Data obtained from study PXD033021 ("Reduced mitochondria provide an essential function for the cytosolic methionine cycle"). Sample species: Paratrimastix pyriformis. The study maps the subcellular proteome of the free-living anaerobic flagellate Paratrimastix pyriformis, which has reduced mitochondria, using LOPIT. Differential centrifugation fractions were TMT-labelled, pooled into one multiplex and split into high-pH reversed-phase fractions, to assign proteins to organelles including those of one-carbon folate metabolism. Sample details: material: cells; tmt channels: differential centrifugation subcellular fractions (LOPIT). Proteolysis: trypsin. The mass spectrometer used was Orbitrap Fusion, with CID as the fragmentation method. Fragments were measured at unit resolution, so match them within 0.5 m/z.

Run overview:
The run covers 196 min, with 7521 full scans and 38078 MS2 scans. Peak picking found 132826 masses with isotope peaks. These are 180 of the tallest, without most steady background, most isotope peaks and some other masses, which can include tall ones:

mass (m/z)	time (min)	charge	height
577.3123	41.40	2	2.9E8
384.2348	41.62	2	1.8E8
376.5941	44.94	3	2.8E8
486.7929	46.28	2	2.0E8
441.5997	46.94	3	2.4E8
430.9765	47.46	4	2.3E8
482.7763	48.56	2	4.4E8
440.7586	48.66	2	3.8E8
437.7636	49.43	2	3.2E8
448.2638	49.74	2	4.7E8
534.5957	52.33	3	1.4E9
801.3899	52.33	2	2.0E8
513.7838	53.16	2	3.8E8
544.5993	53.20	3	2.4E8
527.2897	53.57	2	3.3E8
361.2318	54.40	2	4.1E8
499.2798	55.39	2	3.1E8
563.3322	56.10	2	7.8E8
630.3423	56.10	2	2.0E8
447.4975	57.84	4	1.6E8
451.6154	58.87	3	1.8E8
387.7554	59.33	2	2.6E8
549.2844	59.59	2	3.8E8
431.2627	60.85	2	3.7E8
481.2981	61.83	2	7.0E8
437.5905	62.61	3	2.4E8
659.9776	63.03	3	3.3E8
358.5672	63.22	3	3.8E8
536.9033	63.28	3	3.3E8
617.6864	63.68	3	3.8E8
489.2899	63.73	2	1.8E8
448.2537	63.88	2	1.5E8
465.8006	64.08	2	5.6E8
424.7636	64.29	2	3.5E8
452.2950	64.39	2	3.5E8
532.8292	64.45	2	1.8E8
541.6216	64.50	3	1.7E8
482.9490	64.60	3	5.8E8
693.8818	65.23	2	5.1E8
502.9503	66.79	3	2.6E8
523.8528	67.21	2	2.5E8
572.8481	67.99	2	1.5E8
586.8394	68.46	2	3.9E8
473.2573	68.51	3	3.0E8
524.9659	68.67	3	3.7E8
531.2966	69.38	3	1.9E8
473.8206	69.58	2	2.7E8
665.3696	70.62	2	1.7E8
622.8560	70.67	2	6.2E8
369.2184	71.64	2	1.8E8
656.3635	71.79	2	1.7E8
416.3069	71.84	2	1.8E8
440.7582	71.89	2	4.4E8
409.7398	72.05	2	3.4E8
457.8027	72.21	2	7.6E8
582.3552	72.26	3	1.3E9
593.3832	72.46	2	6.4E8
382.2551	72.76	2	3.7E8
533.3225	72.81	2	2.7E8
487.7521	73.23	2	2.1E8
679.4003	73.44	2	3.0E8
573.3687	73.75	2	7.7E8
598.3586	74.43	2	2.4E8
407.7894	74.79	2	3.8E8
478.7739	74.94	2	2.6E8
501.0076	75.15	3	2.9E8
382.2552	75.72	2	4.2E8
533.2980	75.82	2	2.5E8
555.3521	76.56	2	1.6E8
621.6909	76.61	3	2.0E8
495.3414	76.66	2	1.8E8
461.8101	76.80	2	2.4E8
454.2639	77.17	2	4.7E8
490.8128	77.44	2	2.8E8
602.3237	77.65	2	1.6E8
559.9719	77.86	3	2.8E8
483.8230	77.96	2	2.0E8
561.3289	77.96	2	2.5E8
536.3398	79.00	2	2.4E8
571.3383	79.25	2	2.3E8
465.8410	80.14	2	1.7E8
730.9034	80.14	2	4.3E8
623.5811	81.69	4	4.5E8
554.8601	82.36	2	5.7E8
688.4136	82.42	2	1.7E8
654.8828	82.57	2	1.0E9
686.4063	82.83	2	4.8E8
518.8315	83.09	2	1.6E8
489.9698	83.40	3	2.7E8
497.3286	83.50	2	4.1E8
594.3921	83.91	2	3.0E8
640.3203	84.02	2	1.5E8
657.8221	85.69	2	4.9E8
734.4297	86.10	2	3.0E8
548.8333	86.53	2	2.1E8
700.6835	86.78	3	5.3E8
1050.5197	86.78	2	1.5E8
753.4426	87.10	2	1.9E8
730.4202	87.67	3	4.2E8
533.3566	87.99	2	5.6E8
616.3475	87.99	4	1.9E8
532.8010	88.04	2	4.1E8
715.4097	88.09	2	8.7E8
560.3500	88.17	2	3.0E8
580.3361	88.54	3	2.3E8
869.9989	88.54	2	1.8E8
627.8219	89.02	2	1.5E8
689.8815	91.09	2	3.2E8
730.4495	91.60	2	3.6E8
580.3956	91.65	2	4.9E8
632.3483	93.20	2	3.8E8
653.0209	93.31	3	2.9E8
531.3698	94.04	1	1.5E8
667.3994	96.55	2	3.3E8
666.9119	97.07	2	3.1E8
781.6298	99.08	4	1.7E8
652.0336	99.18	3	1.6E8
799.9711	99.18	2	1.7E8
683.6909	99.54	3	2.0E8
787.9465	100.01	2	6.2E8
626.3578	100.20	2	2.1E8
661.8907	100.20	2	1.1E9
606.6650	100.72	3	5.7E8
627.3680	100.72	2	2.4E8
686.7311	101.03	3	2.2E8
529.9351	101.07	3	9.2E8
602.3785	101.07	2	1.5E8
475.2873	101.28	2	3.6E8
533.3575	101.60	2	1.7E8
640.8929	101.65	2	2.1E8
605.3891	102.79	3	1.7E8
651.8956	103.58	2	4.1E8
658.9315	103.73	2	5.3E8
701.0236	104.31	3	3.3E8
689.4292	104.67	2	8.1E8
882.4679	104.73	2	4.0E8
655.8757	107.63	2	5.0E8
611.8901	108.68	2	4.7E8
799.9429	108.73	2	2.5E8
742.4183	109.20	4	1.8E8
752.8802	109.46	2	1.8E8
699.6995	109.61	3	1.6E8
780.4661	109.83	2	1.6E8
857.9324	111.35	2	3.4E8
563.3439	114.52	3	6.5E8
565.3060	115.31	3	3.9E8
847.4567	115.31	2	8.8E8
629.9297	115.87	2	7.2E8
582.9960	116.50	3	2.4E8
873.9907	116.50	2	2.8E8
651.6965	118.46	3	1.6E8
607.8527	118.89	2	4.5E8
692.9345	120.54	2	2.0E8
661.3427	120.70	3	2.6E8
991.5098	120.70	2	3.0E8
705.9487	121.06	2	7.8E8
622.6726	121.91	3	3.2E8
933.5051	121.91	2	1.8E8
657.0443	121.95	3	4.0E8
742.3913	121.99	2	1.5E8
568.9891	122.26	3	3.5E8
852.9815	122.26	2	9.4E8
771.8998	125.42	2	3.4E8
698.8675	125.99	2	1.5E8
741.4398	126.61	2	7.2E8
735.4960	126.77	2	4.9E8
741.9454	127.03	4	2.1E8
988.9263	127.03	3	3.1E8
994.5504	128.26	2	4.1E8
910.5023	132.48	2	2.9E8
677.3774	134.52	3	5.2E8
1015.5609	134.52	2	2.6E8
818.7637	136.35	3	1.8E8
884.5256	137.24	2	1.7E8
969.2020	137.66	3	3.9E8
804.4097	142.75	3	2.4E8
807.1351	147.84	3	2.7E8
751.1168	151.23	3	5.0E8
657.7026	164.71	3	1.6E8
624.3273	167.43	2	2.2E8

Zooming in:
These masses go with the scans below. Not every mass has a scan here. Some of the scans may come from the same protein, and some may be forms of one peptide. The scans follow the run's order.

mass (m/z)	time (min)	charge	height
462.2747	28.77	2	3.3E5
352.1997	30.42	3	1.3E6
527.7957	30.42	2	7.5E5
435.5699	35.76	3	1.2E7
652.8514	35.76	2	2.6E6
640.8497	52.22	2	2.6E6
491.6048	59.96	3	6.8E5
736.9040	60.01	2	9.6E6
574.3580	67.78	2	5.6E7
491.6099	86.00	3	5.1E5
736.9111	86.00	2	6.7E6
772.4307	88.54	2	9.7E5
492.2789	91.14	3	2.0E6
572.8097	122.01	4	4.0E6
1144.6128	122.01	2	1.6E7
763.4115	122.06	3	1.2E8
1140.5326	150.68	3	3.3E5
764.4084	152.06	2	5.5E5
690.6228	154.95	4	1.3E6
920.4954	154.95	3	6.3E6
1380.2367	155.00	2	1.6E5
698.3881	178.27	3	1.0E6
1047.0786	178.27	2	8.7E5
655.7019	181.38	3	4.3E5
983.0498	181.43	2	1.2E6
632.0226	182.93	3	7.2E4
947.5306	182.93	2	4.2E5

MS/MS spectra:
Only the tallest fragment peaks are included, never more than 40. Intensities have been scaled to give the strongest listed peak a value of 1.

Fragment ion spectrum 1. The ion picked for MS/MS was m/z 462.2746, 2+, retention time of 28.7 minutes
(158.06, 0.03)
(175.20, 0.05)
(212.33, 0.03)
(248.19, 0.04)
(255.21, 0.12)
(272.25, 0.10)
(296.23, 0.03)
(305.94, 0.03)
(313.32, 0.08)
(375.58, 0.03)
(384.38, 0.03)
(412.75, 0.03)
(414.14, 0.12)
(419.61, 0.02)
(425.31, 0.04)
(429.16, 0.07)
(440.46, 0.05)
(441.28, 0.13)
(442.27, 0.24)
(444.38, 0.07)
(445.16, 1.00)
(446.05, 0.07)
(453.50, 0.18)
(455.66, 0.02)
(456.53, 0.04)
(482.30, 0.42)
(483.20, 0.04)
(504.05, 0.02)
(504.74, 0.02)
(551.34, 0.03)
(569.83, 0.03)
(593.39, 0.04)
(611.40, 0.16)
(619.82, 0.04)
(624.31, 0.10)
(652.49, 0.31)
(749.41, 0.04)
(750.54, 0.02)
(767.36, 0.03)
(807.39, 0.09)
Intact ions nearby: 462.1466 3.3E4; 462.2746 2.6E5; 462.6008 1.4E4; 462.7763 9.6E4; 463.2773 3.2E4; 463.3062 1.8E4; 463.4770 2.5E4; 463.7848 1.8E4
Likeliest peptide: VGREPIPR - 99%
Protein: Glycine-rich RNA binding protein (PAPYR_9071, A0ABQ8U990)
Assigned peaks: 158.06 = y1-NH3+; 175.20 = y1+; 255.21 = y2-NH3+; 272.25 = y2+; 296.23 = b3-NH3+; 313.32 = b3+; 384.38 = y6++; 412.75 = y7++; 425.31 = b4-NH3+; 442.27 = b4+; 453.50 = parent-H2O++; 482.30 = y4+; 483.20 = y4+ isotope; 593.39 = y5-H2O+; 611.40 = y5+; 652.49 = b6+

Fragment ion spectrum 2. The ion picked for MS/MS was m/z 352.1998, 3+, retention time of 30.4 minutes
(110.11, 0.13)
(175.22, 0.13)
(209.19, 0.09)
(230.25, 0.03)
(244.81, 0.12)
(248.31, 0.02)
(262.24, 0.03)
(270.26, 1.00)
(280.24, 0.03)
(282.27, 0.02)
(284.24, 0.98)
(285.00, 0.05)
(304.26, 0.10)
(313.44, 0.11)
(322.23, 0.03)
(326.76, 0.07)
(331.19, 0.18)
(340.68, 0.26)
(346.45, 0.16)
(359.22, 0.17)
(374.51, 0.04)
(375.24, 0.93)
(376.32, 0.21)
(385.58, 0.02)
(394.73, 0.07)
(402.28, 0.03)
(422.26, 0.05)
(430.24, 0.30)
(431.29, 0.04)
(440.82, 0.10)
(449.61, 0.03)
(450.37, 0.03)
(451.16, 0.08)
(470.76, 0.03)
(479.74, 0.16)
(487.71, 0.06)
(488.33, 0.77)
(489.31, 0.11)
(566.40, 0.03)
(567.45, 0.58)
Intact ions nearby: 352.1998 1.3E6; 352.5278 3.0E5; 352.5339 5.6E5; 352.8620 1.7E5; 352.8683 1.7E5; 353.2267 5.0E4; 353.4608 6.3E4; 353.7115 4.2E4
Likeliest peptide: [TMT6plex]-EAHIAQ[Deamidated]R - 99%
Protein: Glycine-rich RNA binding protein (PAPYR_9071, A0ABQ8U990)
Assigned peaks: 110.11 = imm(H); 175.22 = y1+; 209.19 = y5+++; 244.81 = y4++; 284.24 = b3++; 304.26 = y2+; 313.44 = y5++; 331.19 = a1+; 340.68 = b4++; 346.45 = parent-H2O+++; 359.22 = b1+; 375.24 = y3+; 402.28 = a2+; 430.24 = b2+; 431.29 = b2+ isotope; 440.82 = b6++; 488.33 = y4+; 489.31 = y4+ isotope; 567.45 = b3+

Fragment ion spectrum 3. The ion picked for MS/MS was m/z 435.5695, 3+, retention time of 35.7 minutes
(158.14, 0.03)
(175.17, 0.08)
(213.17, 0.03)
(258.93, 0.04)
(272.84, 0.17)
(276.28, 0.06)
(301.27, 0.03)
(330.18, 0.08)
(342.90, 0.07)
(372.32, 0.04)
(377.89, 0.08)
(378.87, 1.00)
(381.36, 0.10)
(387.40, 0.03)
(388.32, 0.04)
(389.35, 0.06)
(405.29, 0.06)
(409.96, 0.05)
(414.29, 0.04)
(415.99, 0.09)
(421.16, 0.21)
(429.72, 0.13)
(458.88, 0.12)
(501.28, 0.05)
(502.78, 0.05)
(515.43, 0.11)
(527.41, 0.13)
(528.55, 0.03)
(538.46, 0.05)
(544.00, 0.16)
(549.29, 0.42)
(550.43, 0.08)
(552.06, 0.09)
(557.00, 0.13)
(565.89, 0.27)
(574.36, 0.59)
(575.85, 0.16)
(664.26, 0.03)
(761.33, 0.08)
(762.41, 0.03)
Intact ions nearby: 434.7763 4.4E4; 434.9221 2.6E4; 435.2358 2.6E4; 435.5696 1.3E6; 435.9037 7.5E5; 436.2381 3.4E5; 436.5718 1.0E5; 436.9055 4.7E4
Likeliest peptide: [TMT6plex]-ASRPDC[Carbamidomethyl]ITR - 99%
Protein: Ras-related small GTPase (PAPYR_9381, A0ABQ8UCN6)
Assigned peaks: 158.14 = y1-NH3+; 175.17 = y1+; 272.84 = b3++; 276.28 = y2+; 301.27 = b1+; 378.87 = b5++; 381.36 = y6++; 388.32 = b2+; 389.35 = y3+; 429.72 = parent-H2O+++; 458.88 = b6++; 502.78 = y8++; 515.43 = b7++; 527.41 = b3-NH3+; 528.55 = b3-NH3+ isotope; 549.29 = y4+; 550.43 = y4+ isotope; 557.00 = b8-H2O++; 565.89 = b8++; 664.26 = y5+; 761.33 = y6+; 762.41 = y6+ isotope

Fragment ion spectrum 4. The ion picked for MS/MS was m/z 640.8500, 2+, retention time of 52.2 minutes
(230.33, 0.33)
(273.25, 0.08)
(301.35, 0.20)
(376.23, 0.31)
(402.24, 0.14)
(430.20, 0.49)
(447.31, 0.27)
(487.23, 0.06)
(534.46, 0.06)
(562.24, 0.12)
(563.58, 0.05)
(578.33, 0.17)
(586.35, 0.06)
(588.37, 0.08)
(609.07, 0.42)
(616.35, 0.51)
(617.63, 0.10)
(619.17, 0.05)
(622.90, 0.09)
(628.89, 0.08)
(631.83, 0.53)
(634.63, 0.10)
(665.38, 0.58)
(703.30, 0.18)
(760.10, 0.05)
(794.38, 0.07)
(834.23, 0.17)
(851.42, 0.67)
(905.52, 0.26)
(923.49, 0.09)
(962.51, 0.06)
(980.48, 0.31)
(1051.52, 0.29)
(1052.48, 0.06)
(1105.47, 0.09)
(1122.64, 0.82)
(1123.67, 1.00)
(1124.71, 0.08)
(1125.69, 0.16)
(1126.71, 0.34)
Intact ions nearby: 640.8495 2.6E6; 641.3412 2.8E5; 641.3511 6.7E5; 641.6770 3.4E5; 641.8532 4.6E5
Likeliest peptide: [TMT6plex]-AEGESMAK[TMT6plex] - 99%
Protein: Ras-related small GTPase (PAPYR_9381, A0ABQ8UCN6)
Assigned peaks: 273.25 = a1+; 301.35 = b1+; 376.23 = y1+; 402.24 = a2+; 430.20 = b2+; 447.31 = y2+; 487.23 = b3+; 578.33 = y3+; 588.37 = a4+; 616.35 = b4+; 631.83 = parent-H2O++; 665.38 = y4+; 703.30 = b5+; 794.38 = y5+; 834.23 = b6+; 851.42 = y6+; 905.52 = b7+; 962.51 = y7-H2O+; 980.48 = y7+

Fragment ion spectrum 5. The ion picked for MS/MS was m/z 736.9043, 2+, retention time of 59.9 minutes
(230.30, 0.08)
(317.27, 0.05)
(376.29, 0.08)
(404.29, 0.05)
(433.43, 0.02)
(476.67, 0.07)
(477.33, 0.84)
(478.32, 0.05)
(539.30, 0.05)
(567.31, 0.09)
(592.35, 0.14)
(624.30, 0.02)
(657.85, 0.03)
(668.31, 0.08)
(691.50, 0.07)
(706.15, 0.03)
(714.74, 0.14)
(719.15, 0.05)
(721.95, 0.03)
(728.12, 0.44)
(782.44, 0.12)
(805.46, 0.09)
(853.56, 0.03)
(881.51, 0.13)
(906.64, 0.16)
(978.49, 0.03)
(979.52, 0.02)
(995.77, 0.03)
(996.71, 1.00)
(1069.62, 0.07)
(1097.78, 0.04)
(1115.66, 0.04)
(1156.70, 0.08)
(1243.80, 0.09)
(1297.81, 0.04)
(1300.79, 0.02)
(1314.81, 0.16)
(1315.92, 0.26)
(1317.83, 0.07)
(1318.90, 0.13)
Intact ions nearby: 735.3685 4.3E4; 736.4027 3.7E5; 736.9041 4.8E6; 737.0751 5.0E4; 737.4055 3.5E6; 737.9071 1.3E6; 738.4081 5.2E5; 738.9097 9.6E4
Likeliest peptide: [TMT6plex]-SSYTNVDTK[TMT6plex] - 99%
Protein: Ras-related small GTPase (PAPYR_9381, A0ABQ8UCN6)
Assigned peaks: 317.27 = b1+; 404.29 = b2+; 477.33 = y2+; 478.32 = y2+ isotope; 539.30 = a3+; 567.31 = b3+; 592.35 = y3+; 668.31 = b4+; 691.50 = y4+; 728.12 = parent-H2O++; 782.44 = b5+; 805.46 = y5+; 853.56 = a6+; 881.51 = b6+; 906.64 = y6+; 978.49 = b7-H2O+; 996.71 = b7+; 1156.70 = y8+

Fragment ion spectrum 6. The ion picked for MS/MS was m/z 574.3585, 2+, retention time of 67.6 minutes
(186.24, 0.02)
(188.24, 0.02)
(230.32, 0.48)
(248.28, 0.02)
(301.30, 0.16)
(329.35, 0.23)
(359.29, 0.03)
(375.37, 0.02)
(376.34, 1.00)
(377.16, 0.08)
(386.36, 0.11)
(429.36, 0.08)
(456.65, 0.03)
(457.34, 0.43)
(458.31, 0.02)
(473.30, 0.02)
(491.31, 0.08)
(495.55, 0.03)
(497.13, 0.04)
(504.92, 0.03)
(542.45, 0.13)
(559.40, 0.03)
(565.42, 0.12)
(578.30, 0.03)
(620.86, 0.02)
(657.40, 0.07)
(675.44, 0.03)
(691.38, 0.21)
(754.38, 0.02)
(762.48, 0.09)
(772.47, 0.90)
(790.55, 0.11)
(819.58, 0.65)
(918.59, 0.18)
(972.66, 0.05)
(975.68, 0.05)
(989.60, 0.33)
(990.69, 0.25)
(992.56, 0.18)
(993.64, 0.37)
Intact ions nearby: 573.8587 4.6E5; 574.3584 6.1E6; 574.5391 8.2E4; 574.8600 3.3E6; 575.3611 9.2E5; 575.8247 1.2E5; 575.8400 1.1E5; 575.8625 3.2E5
Likeliest peptide: [TMT6plex]-VGAISDK[TMT6plex] - 99%
Protein: Uncharacterized protein (PAPYR_3484, A0ABQ8UQ73)
Assigned peaks: 301.30 = a1+; 329.35 = b1+; 359.29 = y1-NH3+; 376.34 = y1+; 377.16 = y1+ isotope; 386.36 = b2+; 429.36 = a3+; 457.34 = b3+; 458.31 = b3+ isotope; 473.30 = y2-H2O+; 491.31 = y2+; 542.45 = a4+; 565.42 = parent-H2O++; 578.30 = y3+; 657.40 = b5+; 691.38 = y4+; 754.38 = b6-H2O+; 762.48 = y5+; 772.47 = b6+; 819.58 = y6+

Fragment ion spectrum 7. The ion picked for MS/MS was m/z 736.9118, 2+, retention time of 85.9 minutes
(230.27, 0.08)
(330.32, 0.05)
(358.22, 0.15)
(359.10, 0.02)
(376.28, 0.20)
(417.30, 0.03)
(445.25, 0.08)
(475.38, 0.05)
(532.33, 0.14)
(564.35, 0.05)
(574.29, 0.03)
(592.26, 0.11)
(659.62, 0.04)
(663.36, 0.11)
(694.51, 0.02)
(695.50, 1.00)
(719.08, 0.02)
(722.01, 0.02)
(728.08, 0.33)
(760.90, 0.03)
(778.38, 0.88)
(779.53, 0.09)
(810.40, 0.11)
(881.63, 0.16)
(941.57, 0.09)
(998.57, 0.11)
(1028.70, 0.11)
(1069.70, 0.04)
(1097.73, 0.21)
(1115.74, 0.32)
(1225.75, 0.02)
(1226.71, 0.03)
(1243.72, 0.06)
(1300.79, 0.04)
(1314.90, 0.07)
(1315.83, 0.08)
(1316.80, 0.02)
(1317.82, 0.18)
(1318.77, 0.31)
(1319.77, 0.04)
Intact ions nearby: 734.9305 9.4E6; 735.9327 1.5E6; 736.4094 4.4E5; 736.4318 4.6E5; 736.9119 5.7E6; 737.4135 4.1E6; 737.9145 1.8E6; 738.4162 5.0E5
Likeliest peptide: [TMT6plex]-QSFADYGVK[TMT6plex] - 99%
Protein: Glycine-rich RNA binding protein (PAPYR_9071, A0ABQ8U990)
Assigned peaks: 330.32 = a1+; 358.22 = b1+; 359.10 = b1+ isotope; 376.28 = y1+; 417.30 = a2+; 445.25 = b2+; 475.38 = y2+; 532.33 = y3+; 564.35 = a3+; 574.29 = b3-H2O+; 592.26 = b3+; 663.36 = b4+; 695.50 = y4+; 728.08 = parent-H2O++; 778.38 = b5+; 779.53 = b5+ isotope; 810.40 = y5+; 881.63 = y6+; 941.57 = b6+; 998.57 = b7+; 1028.70 = y7+; 1069.70 = a8+; 1097.73 = b8+ or y8-H2O+; 1115.74 = y8+

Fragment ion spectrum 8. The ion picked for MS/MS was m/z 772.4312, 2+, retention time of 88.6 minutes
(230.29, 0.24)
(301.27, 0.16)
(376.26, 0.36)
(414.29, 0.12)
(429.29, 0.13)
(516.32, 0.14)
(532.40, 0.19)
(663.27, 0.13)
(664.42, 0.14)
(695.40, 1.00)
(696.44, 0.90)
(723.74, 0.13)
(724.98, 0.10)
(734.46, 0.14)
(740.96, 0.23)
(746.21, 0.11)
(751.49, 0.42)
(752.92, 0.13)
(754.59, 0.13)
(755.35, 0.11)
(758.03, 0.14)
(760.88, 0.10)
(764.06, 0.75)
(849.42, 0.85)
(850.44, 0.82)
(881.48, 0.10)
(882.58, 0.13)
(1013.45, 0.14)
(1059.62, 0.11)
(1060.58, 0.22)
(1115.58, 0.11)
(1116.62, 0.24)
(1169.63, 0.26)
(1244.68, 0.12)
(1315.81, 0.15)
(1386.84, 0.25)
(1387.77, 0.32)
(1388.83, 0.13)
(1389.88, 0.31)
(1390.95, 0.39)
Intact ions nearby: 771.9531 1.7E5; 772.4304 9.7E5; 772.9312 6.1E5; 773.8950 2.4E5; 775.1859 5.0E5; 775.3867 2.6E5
Against scan 7, the neutral mass is about 71.04 Da heavier. The peaks in common include scan 7's y1+, y3+, y4+, y6+ and y8+. Moved by the same mass: scan 7's b1+ to 429.29 (b2+ here), b2+ to 516.32 (b3+ here), b3+ to 663.27 (b4+ here), b4+ to 734.46 (b5+ here), b5+ to 849.42 (b6+ here).
Likeliest peptide: [TMT6plex]-AQSFADYGVK[TMT6plex] - 99%
Protein: Glycine-rich RNA binding protein (PAPYR_9071, A0ABQ8U990)
Assigned peaks: 301.27 = b1+; 376.26 = y1+; 429.29 = b2+; 516.32 = b3+; 532.40 = y3+; 663.27 = b4+; 695.40 = y4+; 734.46 = b5+; 849.42 = b6+; 881.48 = y6+; 1115.58 = y8+

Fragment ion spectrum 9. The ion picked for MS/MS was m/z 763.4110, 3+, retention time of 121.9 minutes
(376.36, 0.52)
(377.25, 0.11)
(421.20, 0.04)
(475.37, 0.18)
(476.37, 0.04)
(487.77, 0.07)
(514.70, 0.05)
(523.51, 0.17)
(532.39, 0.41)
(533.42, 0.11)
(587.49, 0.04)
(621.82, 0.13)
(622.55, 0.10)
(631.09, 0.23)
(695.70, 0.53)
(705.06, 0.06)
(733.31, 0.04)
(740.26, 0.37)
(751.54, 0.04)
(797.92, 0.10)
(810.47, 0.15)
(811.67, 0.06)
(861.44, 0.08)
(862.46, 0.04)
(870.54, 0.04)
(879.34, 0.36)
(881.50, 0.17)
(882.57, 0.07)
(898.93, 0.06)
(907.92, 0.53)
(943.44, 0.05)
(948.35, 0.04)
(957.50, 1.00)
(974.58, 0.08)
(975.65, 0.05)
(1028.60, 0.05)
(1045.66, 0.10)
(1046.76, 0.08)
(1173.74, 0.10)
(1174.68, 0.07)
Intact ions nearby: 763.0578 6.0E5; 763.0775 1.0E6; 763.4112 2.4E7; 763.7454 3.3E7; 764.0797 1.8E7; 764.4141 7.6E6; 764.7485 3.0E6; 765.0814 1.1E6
Relative to scan 8, this peptide measures about 744.36 Da heavier. The peaks in common include scan 8's y1+, y3+ and y6+. Moved by the same mass: scan 8's b1+ to 1045.66 (b8+ here), b2+ to 1173.74 (b9+ here).
Likeliest peptide: [TMT6plex]-SVTSEQLAQSFADYGVK[TMT6plex] - 99%
Protein: Glycine-rich RNA binding protein (PAPYR_9071, A0ABQ8U990)
Assigned peaks: 376.36 = y1+; 377.25 = y1+ isotope; 475.37 = y2+; 476.37 = y2+ isotope; 523.51 = b8++; 532.39 = y3+; 533.42 = y3+ isotope; 587.49 = b9++; 621.82 = b10-H2O++; 622.55 = y9++; 631.09 = b10++; 695.70 = b11-H2O++ or y4+; 733.31 = b5+; 740.26 = b12++; 810.47 = y5+; 861.44 = b6+; 862.46 = b6+ isotope; 879.34 = b14++; 881.50 = y6+; 882.57 = y6+ isotope; 907.92 = b15++; 974.58 = b7+; 975.65 = b7+ isotope; 1028.60 = y7+; 1045.66 = b8+; 1046.76 = b8+ isotope; 1173.74 = b9+; 1174.68 = b9+ isotope

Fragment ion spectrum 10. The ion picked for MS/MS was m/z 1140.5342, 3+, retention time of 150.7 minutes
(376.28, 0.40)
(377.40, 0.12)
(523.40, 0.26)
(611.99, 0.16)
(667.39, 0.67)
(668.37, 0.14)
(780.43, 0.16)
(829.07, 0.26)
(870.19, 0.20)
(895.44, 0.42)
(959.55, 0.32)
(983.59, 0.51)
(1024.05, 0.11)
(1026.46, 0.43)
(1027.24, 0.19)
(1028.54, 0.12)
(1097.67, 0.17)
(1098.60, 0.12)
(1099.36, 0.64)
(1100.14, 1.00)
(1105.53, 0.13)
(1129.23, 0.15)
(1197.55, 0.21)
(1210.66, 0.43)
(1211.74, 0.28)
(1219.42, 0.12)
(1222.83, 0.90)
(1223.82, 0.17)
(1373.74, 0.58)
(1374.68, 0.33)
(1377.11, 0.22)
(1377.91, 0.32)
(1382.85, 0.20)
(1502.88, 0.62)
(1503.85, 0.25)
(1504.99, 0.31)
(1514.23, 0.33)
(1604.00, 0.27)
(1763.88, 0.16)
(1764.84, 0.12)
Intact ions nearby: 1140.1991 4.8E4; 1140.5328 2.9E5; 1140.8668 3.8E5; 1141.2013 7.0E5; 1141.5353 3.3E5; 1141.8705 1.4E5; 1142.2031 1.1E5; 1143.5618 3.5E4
Likeliest peptide: [TMT6plex]-YAENYLNLYETC[Carbamidomethyl]C[Carbamidomethyl]NC[Carbamidomethyl]PVMDIGSFK[TMT6plex] - 99%
Protein: Uncharacterized protein (PAPYR_1910, A0ABQ8URL2)
Assigned peaks: 376.28 = y1+; 377.40 = y1+ isotope; 523.40 = y2+; 611.99 = y9++; 667.39 = y4+; 668.37 = y4+ isotope; 780.43 = y5+; 829.07 = y12++; 895.44 = y6+; 959.55 = y14++; 983.59 = b6+; 1024.05 = y15++; 1026.46 = y7+; 1097.67 = b7+; 1098.60 = b7+ isotope; 1099.36 = b15++; 1105.53 = y16++; 1197.55 = b17++; 1210.66 = b8+; 1211.74 = b8+ isotope; 1219.42 = y18++; 1222.83 = y9+; 1223.82 = y9+ isotope; 1373.74 = b9+; 1374.68 = b9+ isotope; 1377.11 = b20++; 1382.85 = y10+; 1502.88 = b10+; 1503.85 = b10+ isotope; 1514.23 = y23++; 1604.00 = b11+; 1763.88 = b12+; 1764.84 = b12+ isotope

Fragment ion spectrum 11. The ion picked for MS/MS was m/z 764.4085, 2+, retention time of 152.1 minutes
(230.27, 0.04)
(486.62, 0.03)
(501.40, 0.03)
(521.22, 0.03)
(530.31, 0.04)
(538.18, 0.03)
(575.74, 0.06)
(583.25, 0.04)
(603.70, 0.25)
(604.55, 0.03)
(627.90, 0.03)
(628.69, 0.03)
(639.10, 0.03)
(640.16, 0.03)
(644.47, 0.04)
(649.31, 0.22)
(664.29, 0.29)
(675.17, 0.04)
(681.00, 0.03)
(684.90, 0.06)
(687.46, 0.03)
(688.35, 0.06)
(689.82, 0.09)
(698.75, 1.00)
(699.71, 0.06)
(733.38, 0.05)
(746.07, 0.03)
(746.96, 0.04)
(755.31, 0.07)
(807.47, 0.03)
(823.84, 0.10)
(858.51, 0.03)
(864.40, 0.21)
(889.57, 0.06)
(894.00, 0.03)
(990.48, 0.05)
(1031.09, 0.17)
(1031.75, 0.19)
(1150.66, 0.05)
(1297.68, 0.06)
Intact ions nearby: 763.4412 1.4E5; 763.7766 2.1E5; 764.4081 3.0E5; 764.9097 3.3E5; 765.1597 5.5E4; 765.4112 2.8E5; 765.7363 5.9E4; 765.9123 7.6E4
Likeliest peptide: [TMT6plex]-ALSYPGATC[Carbamidomethyl]FVL - 99%
Protein: Ras-related small GTPase (PAPYR_9381, A0ABQ8UCN6)
Assigned peaks: 501.40 = b3+; 521.22 = y4-NH3+; 538.18 = y4+; 664.29 = b4+; 733.38 = a5+; 755.31 = parent-H2O++; 864.40 = y8+; 889.57 = b7+; 990.48 = b8+; 1150.66 = b9+; 1297.68 = b10+

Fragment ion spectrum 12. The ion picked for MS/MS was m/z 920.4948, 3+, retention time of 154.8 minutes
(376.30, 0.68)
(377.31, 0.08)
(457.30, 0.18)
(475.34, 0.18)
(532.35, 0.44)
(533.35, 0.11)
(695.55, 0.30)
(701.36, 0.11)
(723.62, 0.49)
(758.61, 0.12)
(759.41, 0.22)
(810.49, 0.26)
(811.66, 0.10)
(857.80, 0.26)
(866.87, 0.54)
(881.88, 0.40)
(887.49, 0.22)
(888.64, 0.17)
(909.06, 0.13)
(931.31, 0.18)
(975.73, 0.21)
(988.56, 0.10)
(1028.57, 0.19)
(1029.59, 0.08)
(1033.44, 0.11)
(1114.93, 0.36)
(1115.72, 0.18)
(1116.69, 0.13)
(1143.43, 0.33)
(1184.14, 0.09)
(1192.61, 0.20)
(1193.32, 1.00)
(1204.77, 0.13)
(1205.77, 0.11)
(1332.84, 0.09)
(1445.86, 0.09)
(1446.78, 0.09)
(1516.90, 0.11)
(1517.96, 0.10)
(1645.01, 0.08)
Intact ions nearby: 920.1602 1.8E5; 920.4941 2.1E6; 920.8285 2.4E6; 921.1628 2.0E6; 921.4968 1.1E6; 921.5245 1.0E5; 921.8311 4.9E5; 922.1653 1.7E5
Against scan 9, the neutral mass is about 471.25 Da heavier. The peaks in common include scan 9's y1+, y2+, y3+, y5+ and y7+. Shifted by that mass, divided by the ion's charge: scan 9's b5+ to 1204.77 (b9+ here), b6+ to 1332.84 (b10+ here), b7+ to 1445.86 (b11+ here), b8+ to 1516.90 (b12+ here), b8++ to 759.41 (b12++ here).
Likeliest peptide: [TMT6plex]-NLPFSVTSEQLAQSFADYGVK[TMT6plex] - 99%
Protein: Glycine-rich RNA binding protein (PAPYR_9071, A0ABQ8U990)
Assigned peaks: 376.30 = y1+; 377.31 = y1+ isotope; 457.30 = b2+; 475.34 = y2+; 532.35 = y3+; 533.35 = y3+ isotope; 695.55 = y4+; 701.36 = b4+; 723.62 = b11++; 759.41 = b12++; 810.49 = y5+; 811.66 = y5+ isotope; 866.87 = b14++; 887.49 = b6+; 931.31 = b15-H2O++; 975.73 = b16++; 988.56 = b7+; 1028.57 = y7+; 1029.59 = y7+ isotope; 1033.44 = b17++; 1114.93 = b18++; 1143.43 = b19++; 1192.61 = b20++; 1204.77 = b9+; 1205.77 = b9+ isotope; 1332.84 = b10+; 1445.86 = b11+; 1446.78 = b11+ isotope; 1516.90 = b12+; 1517.96 = b12+ isotope; 1645.01 = b13+

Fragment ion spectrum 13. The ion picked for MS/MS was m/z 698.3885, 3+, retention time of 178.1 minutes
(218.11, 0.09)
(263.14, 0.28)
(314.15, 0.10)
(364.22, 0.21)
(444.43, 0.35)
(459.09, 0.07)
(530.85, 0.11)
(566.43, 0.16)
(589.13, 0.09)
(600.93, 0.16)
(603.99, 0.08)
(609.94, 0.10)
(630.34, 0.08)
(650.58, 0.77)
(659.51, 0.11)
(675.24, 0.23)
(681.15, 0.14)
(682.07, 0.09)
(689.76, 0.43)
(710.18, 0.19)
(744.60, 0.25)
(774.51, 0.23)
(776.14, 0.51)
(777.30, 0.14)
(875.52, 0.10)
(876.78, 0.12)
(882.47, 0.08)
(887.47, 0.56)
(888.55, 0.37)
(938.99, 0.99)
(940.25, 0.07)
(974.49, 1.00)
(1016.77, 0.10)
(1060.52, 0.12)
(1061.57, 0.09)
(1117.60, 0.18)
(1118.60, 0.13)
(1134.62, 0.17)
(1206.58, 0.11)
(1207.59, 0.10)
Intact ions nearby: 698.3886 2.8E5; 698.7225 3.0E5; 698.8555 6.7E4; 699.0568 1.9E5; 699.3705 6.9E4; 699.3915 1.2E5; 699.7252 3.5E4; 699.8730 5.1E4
Likeliest peptide: [TMT6plex]-LFVANLPFSVTSEQLAQ - 99%
Protein: Glycine-rich RNA binding protein (PAPYR_9071, A0ABQ8U990)
Assigned peaks: 218.11 = y2+; 314.15 = y3-NH3+; 444.43 = b6++; 459.09 = y4+; 566.43 = b8++; 589.13 = b3+; 600.93 = b9-H2O++; 609.94 = b9++; 650.58 = b10-H2O++; 659.51 = b10++; 675.24 = y6+; 710.18 = b11++; 744.60 = b12-H2O++; 774.51 = b5+; 776.14 = y7+; 777.30 = y7+ isotope; 875.52 = y8+; 882.47 = b14++; 887.47 = b6+; 888.55 = b6+ isotope; 938.99 = b15++; 974.49 = b16++; 1206.58 = y11+; 1207.59 = y11+ isotope

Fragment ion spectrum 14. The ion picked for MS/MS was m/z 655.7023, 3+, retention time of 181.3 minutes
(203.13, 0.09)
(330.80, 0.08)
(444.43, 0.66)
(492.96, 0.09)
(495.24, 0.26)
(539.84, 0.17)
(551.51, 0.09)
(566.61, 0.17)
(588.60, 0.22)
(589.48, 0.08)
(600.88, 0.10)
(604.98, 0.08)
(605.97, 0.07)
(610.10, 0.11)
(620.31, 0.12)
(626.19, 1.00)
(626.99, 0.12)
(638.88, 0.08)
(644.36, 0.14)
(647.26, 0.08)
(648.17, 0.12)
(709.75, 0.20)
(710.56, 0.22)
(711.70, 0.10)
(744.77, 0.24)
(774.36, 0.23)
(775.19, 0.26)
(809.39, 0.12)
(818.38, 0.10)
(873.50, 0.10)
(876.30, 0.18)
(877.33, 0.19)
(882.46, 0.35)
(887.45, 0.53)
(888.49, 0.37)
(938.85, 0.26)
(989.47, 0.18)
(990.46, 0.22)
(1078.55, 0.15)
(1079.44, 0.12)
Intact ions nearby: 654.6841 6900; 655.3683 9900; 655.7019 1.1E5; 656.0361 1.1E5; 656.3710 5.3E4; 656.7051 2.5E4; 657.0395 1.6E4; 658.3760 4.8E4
Compared with scan 13, the neutral mass is about 128.06 Da lighter. Shared peaks include that scan's b5+, b6+, b6++, b8++, b9++, b11++, b14++ and b15++. Shifted by that mass: that scan's y7+ to 648.17 (y6+ here), y11+ to 1078.55 (y10+ here).
Likeliest peptide: [TMT6plex]-LFVANLPFSVTSEQLA - 90%
Protein: Glycine-rich RNA binding protein (PAPYR_9071, A0ABQ8U990)
Assigned peaks: 203.13 = y2+; 444.43 = b6++; 492.96 = b7++; 566.61 = b8++; 600.88 = b9-H2O++; 610.10 = b9++; 648.17 = y6+; 709.75 = b11++; 774.36 = b5+; 818.38 = b13++; 882.46 = b14++; 887.45 = b6+; 888.49 = b6+ isotope; 938.85 = b15++; 1078.55 = y10+; 1079.44 = y10+ isotope

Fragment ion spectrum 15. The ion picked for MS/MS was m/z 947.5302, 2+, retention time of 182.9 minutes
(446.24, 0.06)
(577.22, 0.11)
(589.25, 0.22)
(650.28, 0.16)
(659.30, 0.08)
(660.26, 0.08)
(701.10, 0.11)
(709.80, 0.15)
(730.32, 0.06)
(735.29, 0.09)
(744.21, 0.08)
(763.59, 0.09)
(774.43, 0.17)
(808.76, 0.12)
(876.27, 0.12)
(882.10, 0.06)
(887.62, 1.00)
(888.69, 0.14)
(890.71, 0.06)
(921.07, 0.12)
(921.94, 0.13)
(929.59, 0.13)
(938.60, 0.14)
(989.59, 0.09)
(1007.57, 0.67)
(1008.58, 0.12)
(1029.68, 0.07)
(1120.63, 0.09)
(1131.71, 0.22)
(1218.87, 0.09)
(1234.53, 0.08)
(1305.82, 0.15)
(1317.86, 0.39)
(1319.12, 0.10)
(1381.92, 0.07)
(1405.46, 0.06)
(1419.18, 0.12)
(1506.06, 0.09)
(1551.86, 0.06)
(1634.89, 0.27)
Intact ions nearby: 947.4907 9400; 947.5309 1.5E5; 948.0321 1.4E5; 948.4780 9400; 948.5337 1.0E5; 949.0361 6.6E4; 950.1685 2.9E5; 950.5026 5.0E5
Relative to scan 14, this peptide measures about 71.04 Da lighter. The peaks in common include that scan's b5+ and b6+. Shifted by that mass: that scan's y6+ to 577.22 (y5+ here), y10+ to 1007.57 (y9+ here).
Likeliest peptide: [TMT6plex]-LFVANLPFSVTSEQL - 99%
Protein: Glycine-rich RNA binding protein (PAPYR_9071, A0ABQ8U990)
Assigned peaks: 577.22 = y5+; 589.25 = b3+; 659.30 = y6-NH3+; 660.26 = b4+; 763.59 = y7+; 774.43 = b5+; 887.62 = b6+; 888.69 = b6+ isotope; 938.60 = parent-H2O++; 989.59 = y9-H2O+; 1007.57 = y9+; 1008.58 = y9+ isotope; 1120.63 = y10+; 1131.71 = b8+; 1218.87 = b9+; 1234.53 = y11+; 1305.82 = y12+; 1317.86 = b10+; 1506.06 = b12+; 1551.86 = y14+; 1634.89 = b13+

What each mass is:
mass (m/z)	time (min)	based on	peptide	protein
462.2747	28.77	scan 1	VGREPIPR	Glycine-rich RNA binding protein (A0ABQ8U990)
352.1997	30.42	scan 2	[TMT6plex]-EAHIAQ[Deamidated]R	Glycine-rich RNA binding protein (A0ABQ8U990)
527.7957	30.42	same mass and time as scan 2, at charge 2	[TMT6plex]-EAHIAQ[Deamidated]R	Glycine-rich RNA binding protein (A0ABQ8U990)
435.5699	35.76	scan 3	[TMT6plex]-ASRPDC[Carbamidomethyl]ITR	Ras-related small GTPase (A0ABQ8UCN6)
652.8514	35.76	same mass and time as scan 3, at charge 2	[TMT6plex]-ASRPDC[Carbamidomethyl]ITR	Ras-related small GTPase (A0ABQ8UCN6)
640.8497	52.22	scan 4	[TMT6plex]-AEGESMAK[TMT6plex]	Ras-related small GTPase (A0ABQ8UCN6)
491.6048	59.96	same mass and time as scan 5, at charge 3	[TMT6plex]-SSYTNVDTK[TMT6plex]	Ras-related small GTPase (A0ABQ8UCN6)
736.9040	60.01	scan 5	[TMT6plex]-SSYTNVDTK[TMT6plex]	Ras-related small GTPase (A0ABQ8UCN6)
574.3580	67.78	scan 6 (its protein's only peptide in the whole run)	[TMT6plex]-VGAISDK[TMT6plex]	Uncharacterized protein (A0ABQ8UQ73) (rests on one peptide)
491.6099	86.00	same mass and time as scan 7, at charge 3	[TMT6plex]-QSFADYGVK[TMT6plex]	Glycine-rich RNA binding protein (A0ABQ8U990)
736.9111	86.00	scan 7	[TMT6plex]-QSFADYGVK[TMT6plex]	Glycine-rich RNA binding protein (A0ABQ8U990)
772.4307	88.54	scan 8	[TMT6plex]-AQSFADYGVK[TMT6plex]	Glycine-rich RNA binding protein (A0ABQ8U990)
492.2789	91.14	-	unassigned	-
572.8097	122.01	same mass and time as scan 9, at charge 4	[TMT6plex]-SVTSEQLAQSFADYGVK[TMT6plex]	Glycine-rich RNA binding protein (A0ABQ8U990)
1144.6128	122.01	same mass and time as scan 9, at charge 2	[TMT6plex]-SVTSEQLAQSFADYGVK[TMT6plex]	Glycine-rich RNA binding protein (A0ABQ8U990)
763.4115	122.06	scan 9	[TMT6plex]-SVTSEQLAQSFADYGVK[TMT6plex]	Glycine-rich RNA binding protein (A0ABQ8U990)
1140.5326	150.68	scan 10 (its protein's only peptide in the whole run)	[TMT6plex]-YAENYLNLYETC[Carbamidomethyl]C[Carbamidomethyl]NC[Carbamidomethyl]PVMDIGSFK[TMT6plex]	Uncharacterized protein (A0ABQ8URL2) (rests on one peptide)
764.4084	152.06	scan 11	[TMT6plex]-ALSYPGATC[Carbamidomethyl]FVL	Ras-related small GTPase (A0ABQ8UCN6)
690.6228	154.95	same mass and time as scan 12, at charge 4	[TMT6plex]-NLPFSVTSEQLAQSFADYGVK[TMT6plex]	Glycine-rich RNA binding protein (A0ABQ8U990)
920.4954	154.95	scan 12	[TMT6plex]-NLPFSVTSEQLAQSFADYGVK[TMT6plex]	Glycine-rich RNA binding protein (A0ABQ8U990)
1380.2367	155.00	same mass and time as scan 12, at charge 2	[TMT6plex]-NLPFSVTSEQLAQSFADYGVK[TMT6plex]	Glycine-rich RNA binding protein (A0ABQ8U990)
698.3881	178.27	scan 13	[TMT6plex]-LFVANLPFSVTSEQLAQ	Glycine-rich RNA binding protein (A0ABQ8U990)
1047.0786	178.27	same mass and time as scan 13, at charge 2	[TMT6plex]-LFVANLPFSVTSEQLAQ	Glycine-rich RNA binding protein (A0ABQ8U990)
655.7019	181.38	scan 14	[TMT6plex]-LFVANLPFSVTSEQLA	Glycine-rich RNA binding protein (A0ABQ8U990)
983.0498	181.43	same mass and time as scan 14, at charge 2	[TMT6plex]-LFVANLPFSVTSEQLA	Glycine-rich RNA binding protein (A0ABQ8U990)
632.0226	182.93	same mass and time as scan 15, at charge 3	[TMT6plex]-LFVANLPFSVTSEQL	Glycine-rich RNA binding protein (A0ABQ8U990)
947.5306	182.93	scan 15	[TMT6plex]-LFVANLPFSVTSEQL	Glycine-rich RNA binding protein (A0ABQ8U990)

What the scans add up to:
- Scans 1, 2, 7, 8, 9, 12, 13, 14 and 15: 9 peptides of Glycine-rich RNA binding protein (PAPYR_9071, A0ABQ8U990). These scans cover residues 452-483 and 524-531 of its 547 residues.
- Scans 3, 4, 5 and 11: 4 peptides of Ras-related small GTPase (PAPYR_9381, A0ABQ8UCN6). These scans cover residues 72-83, 91-99 and 123-139 of its 223 residues.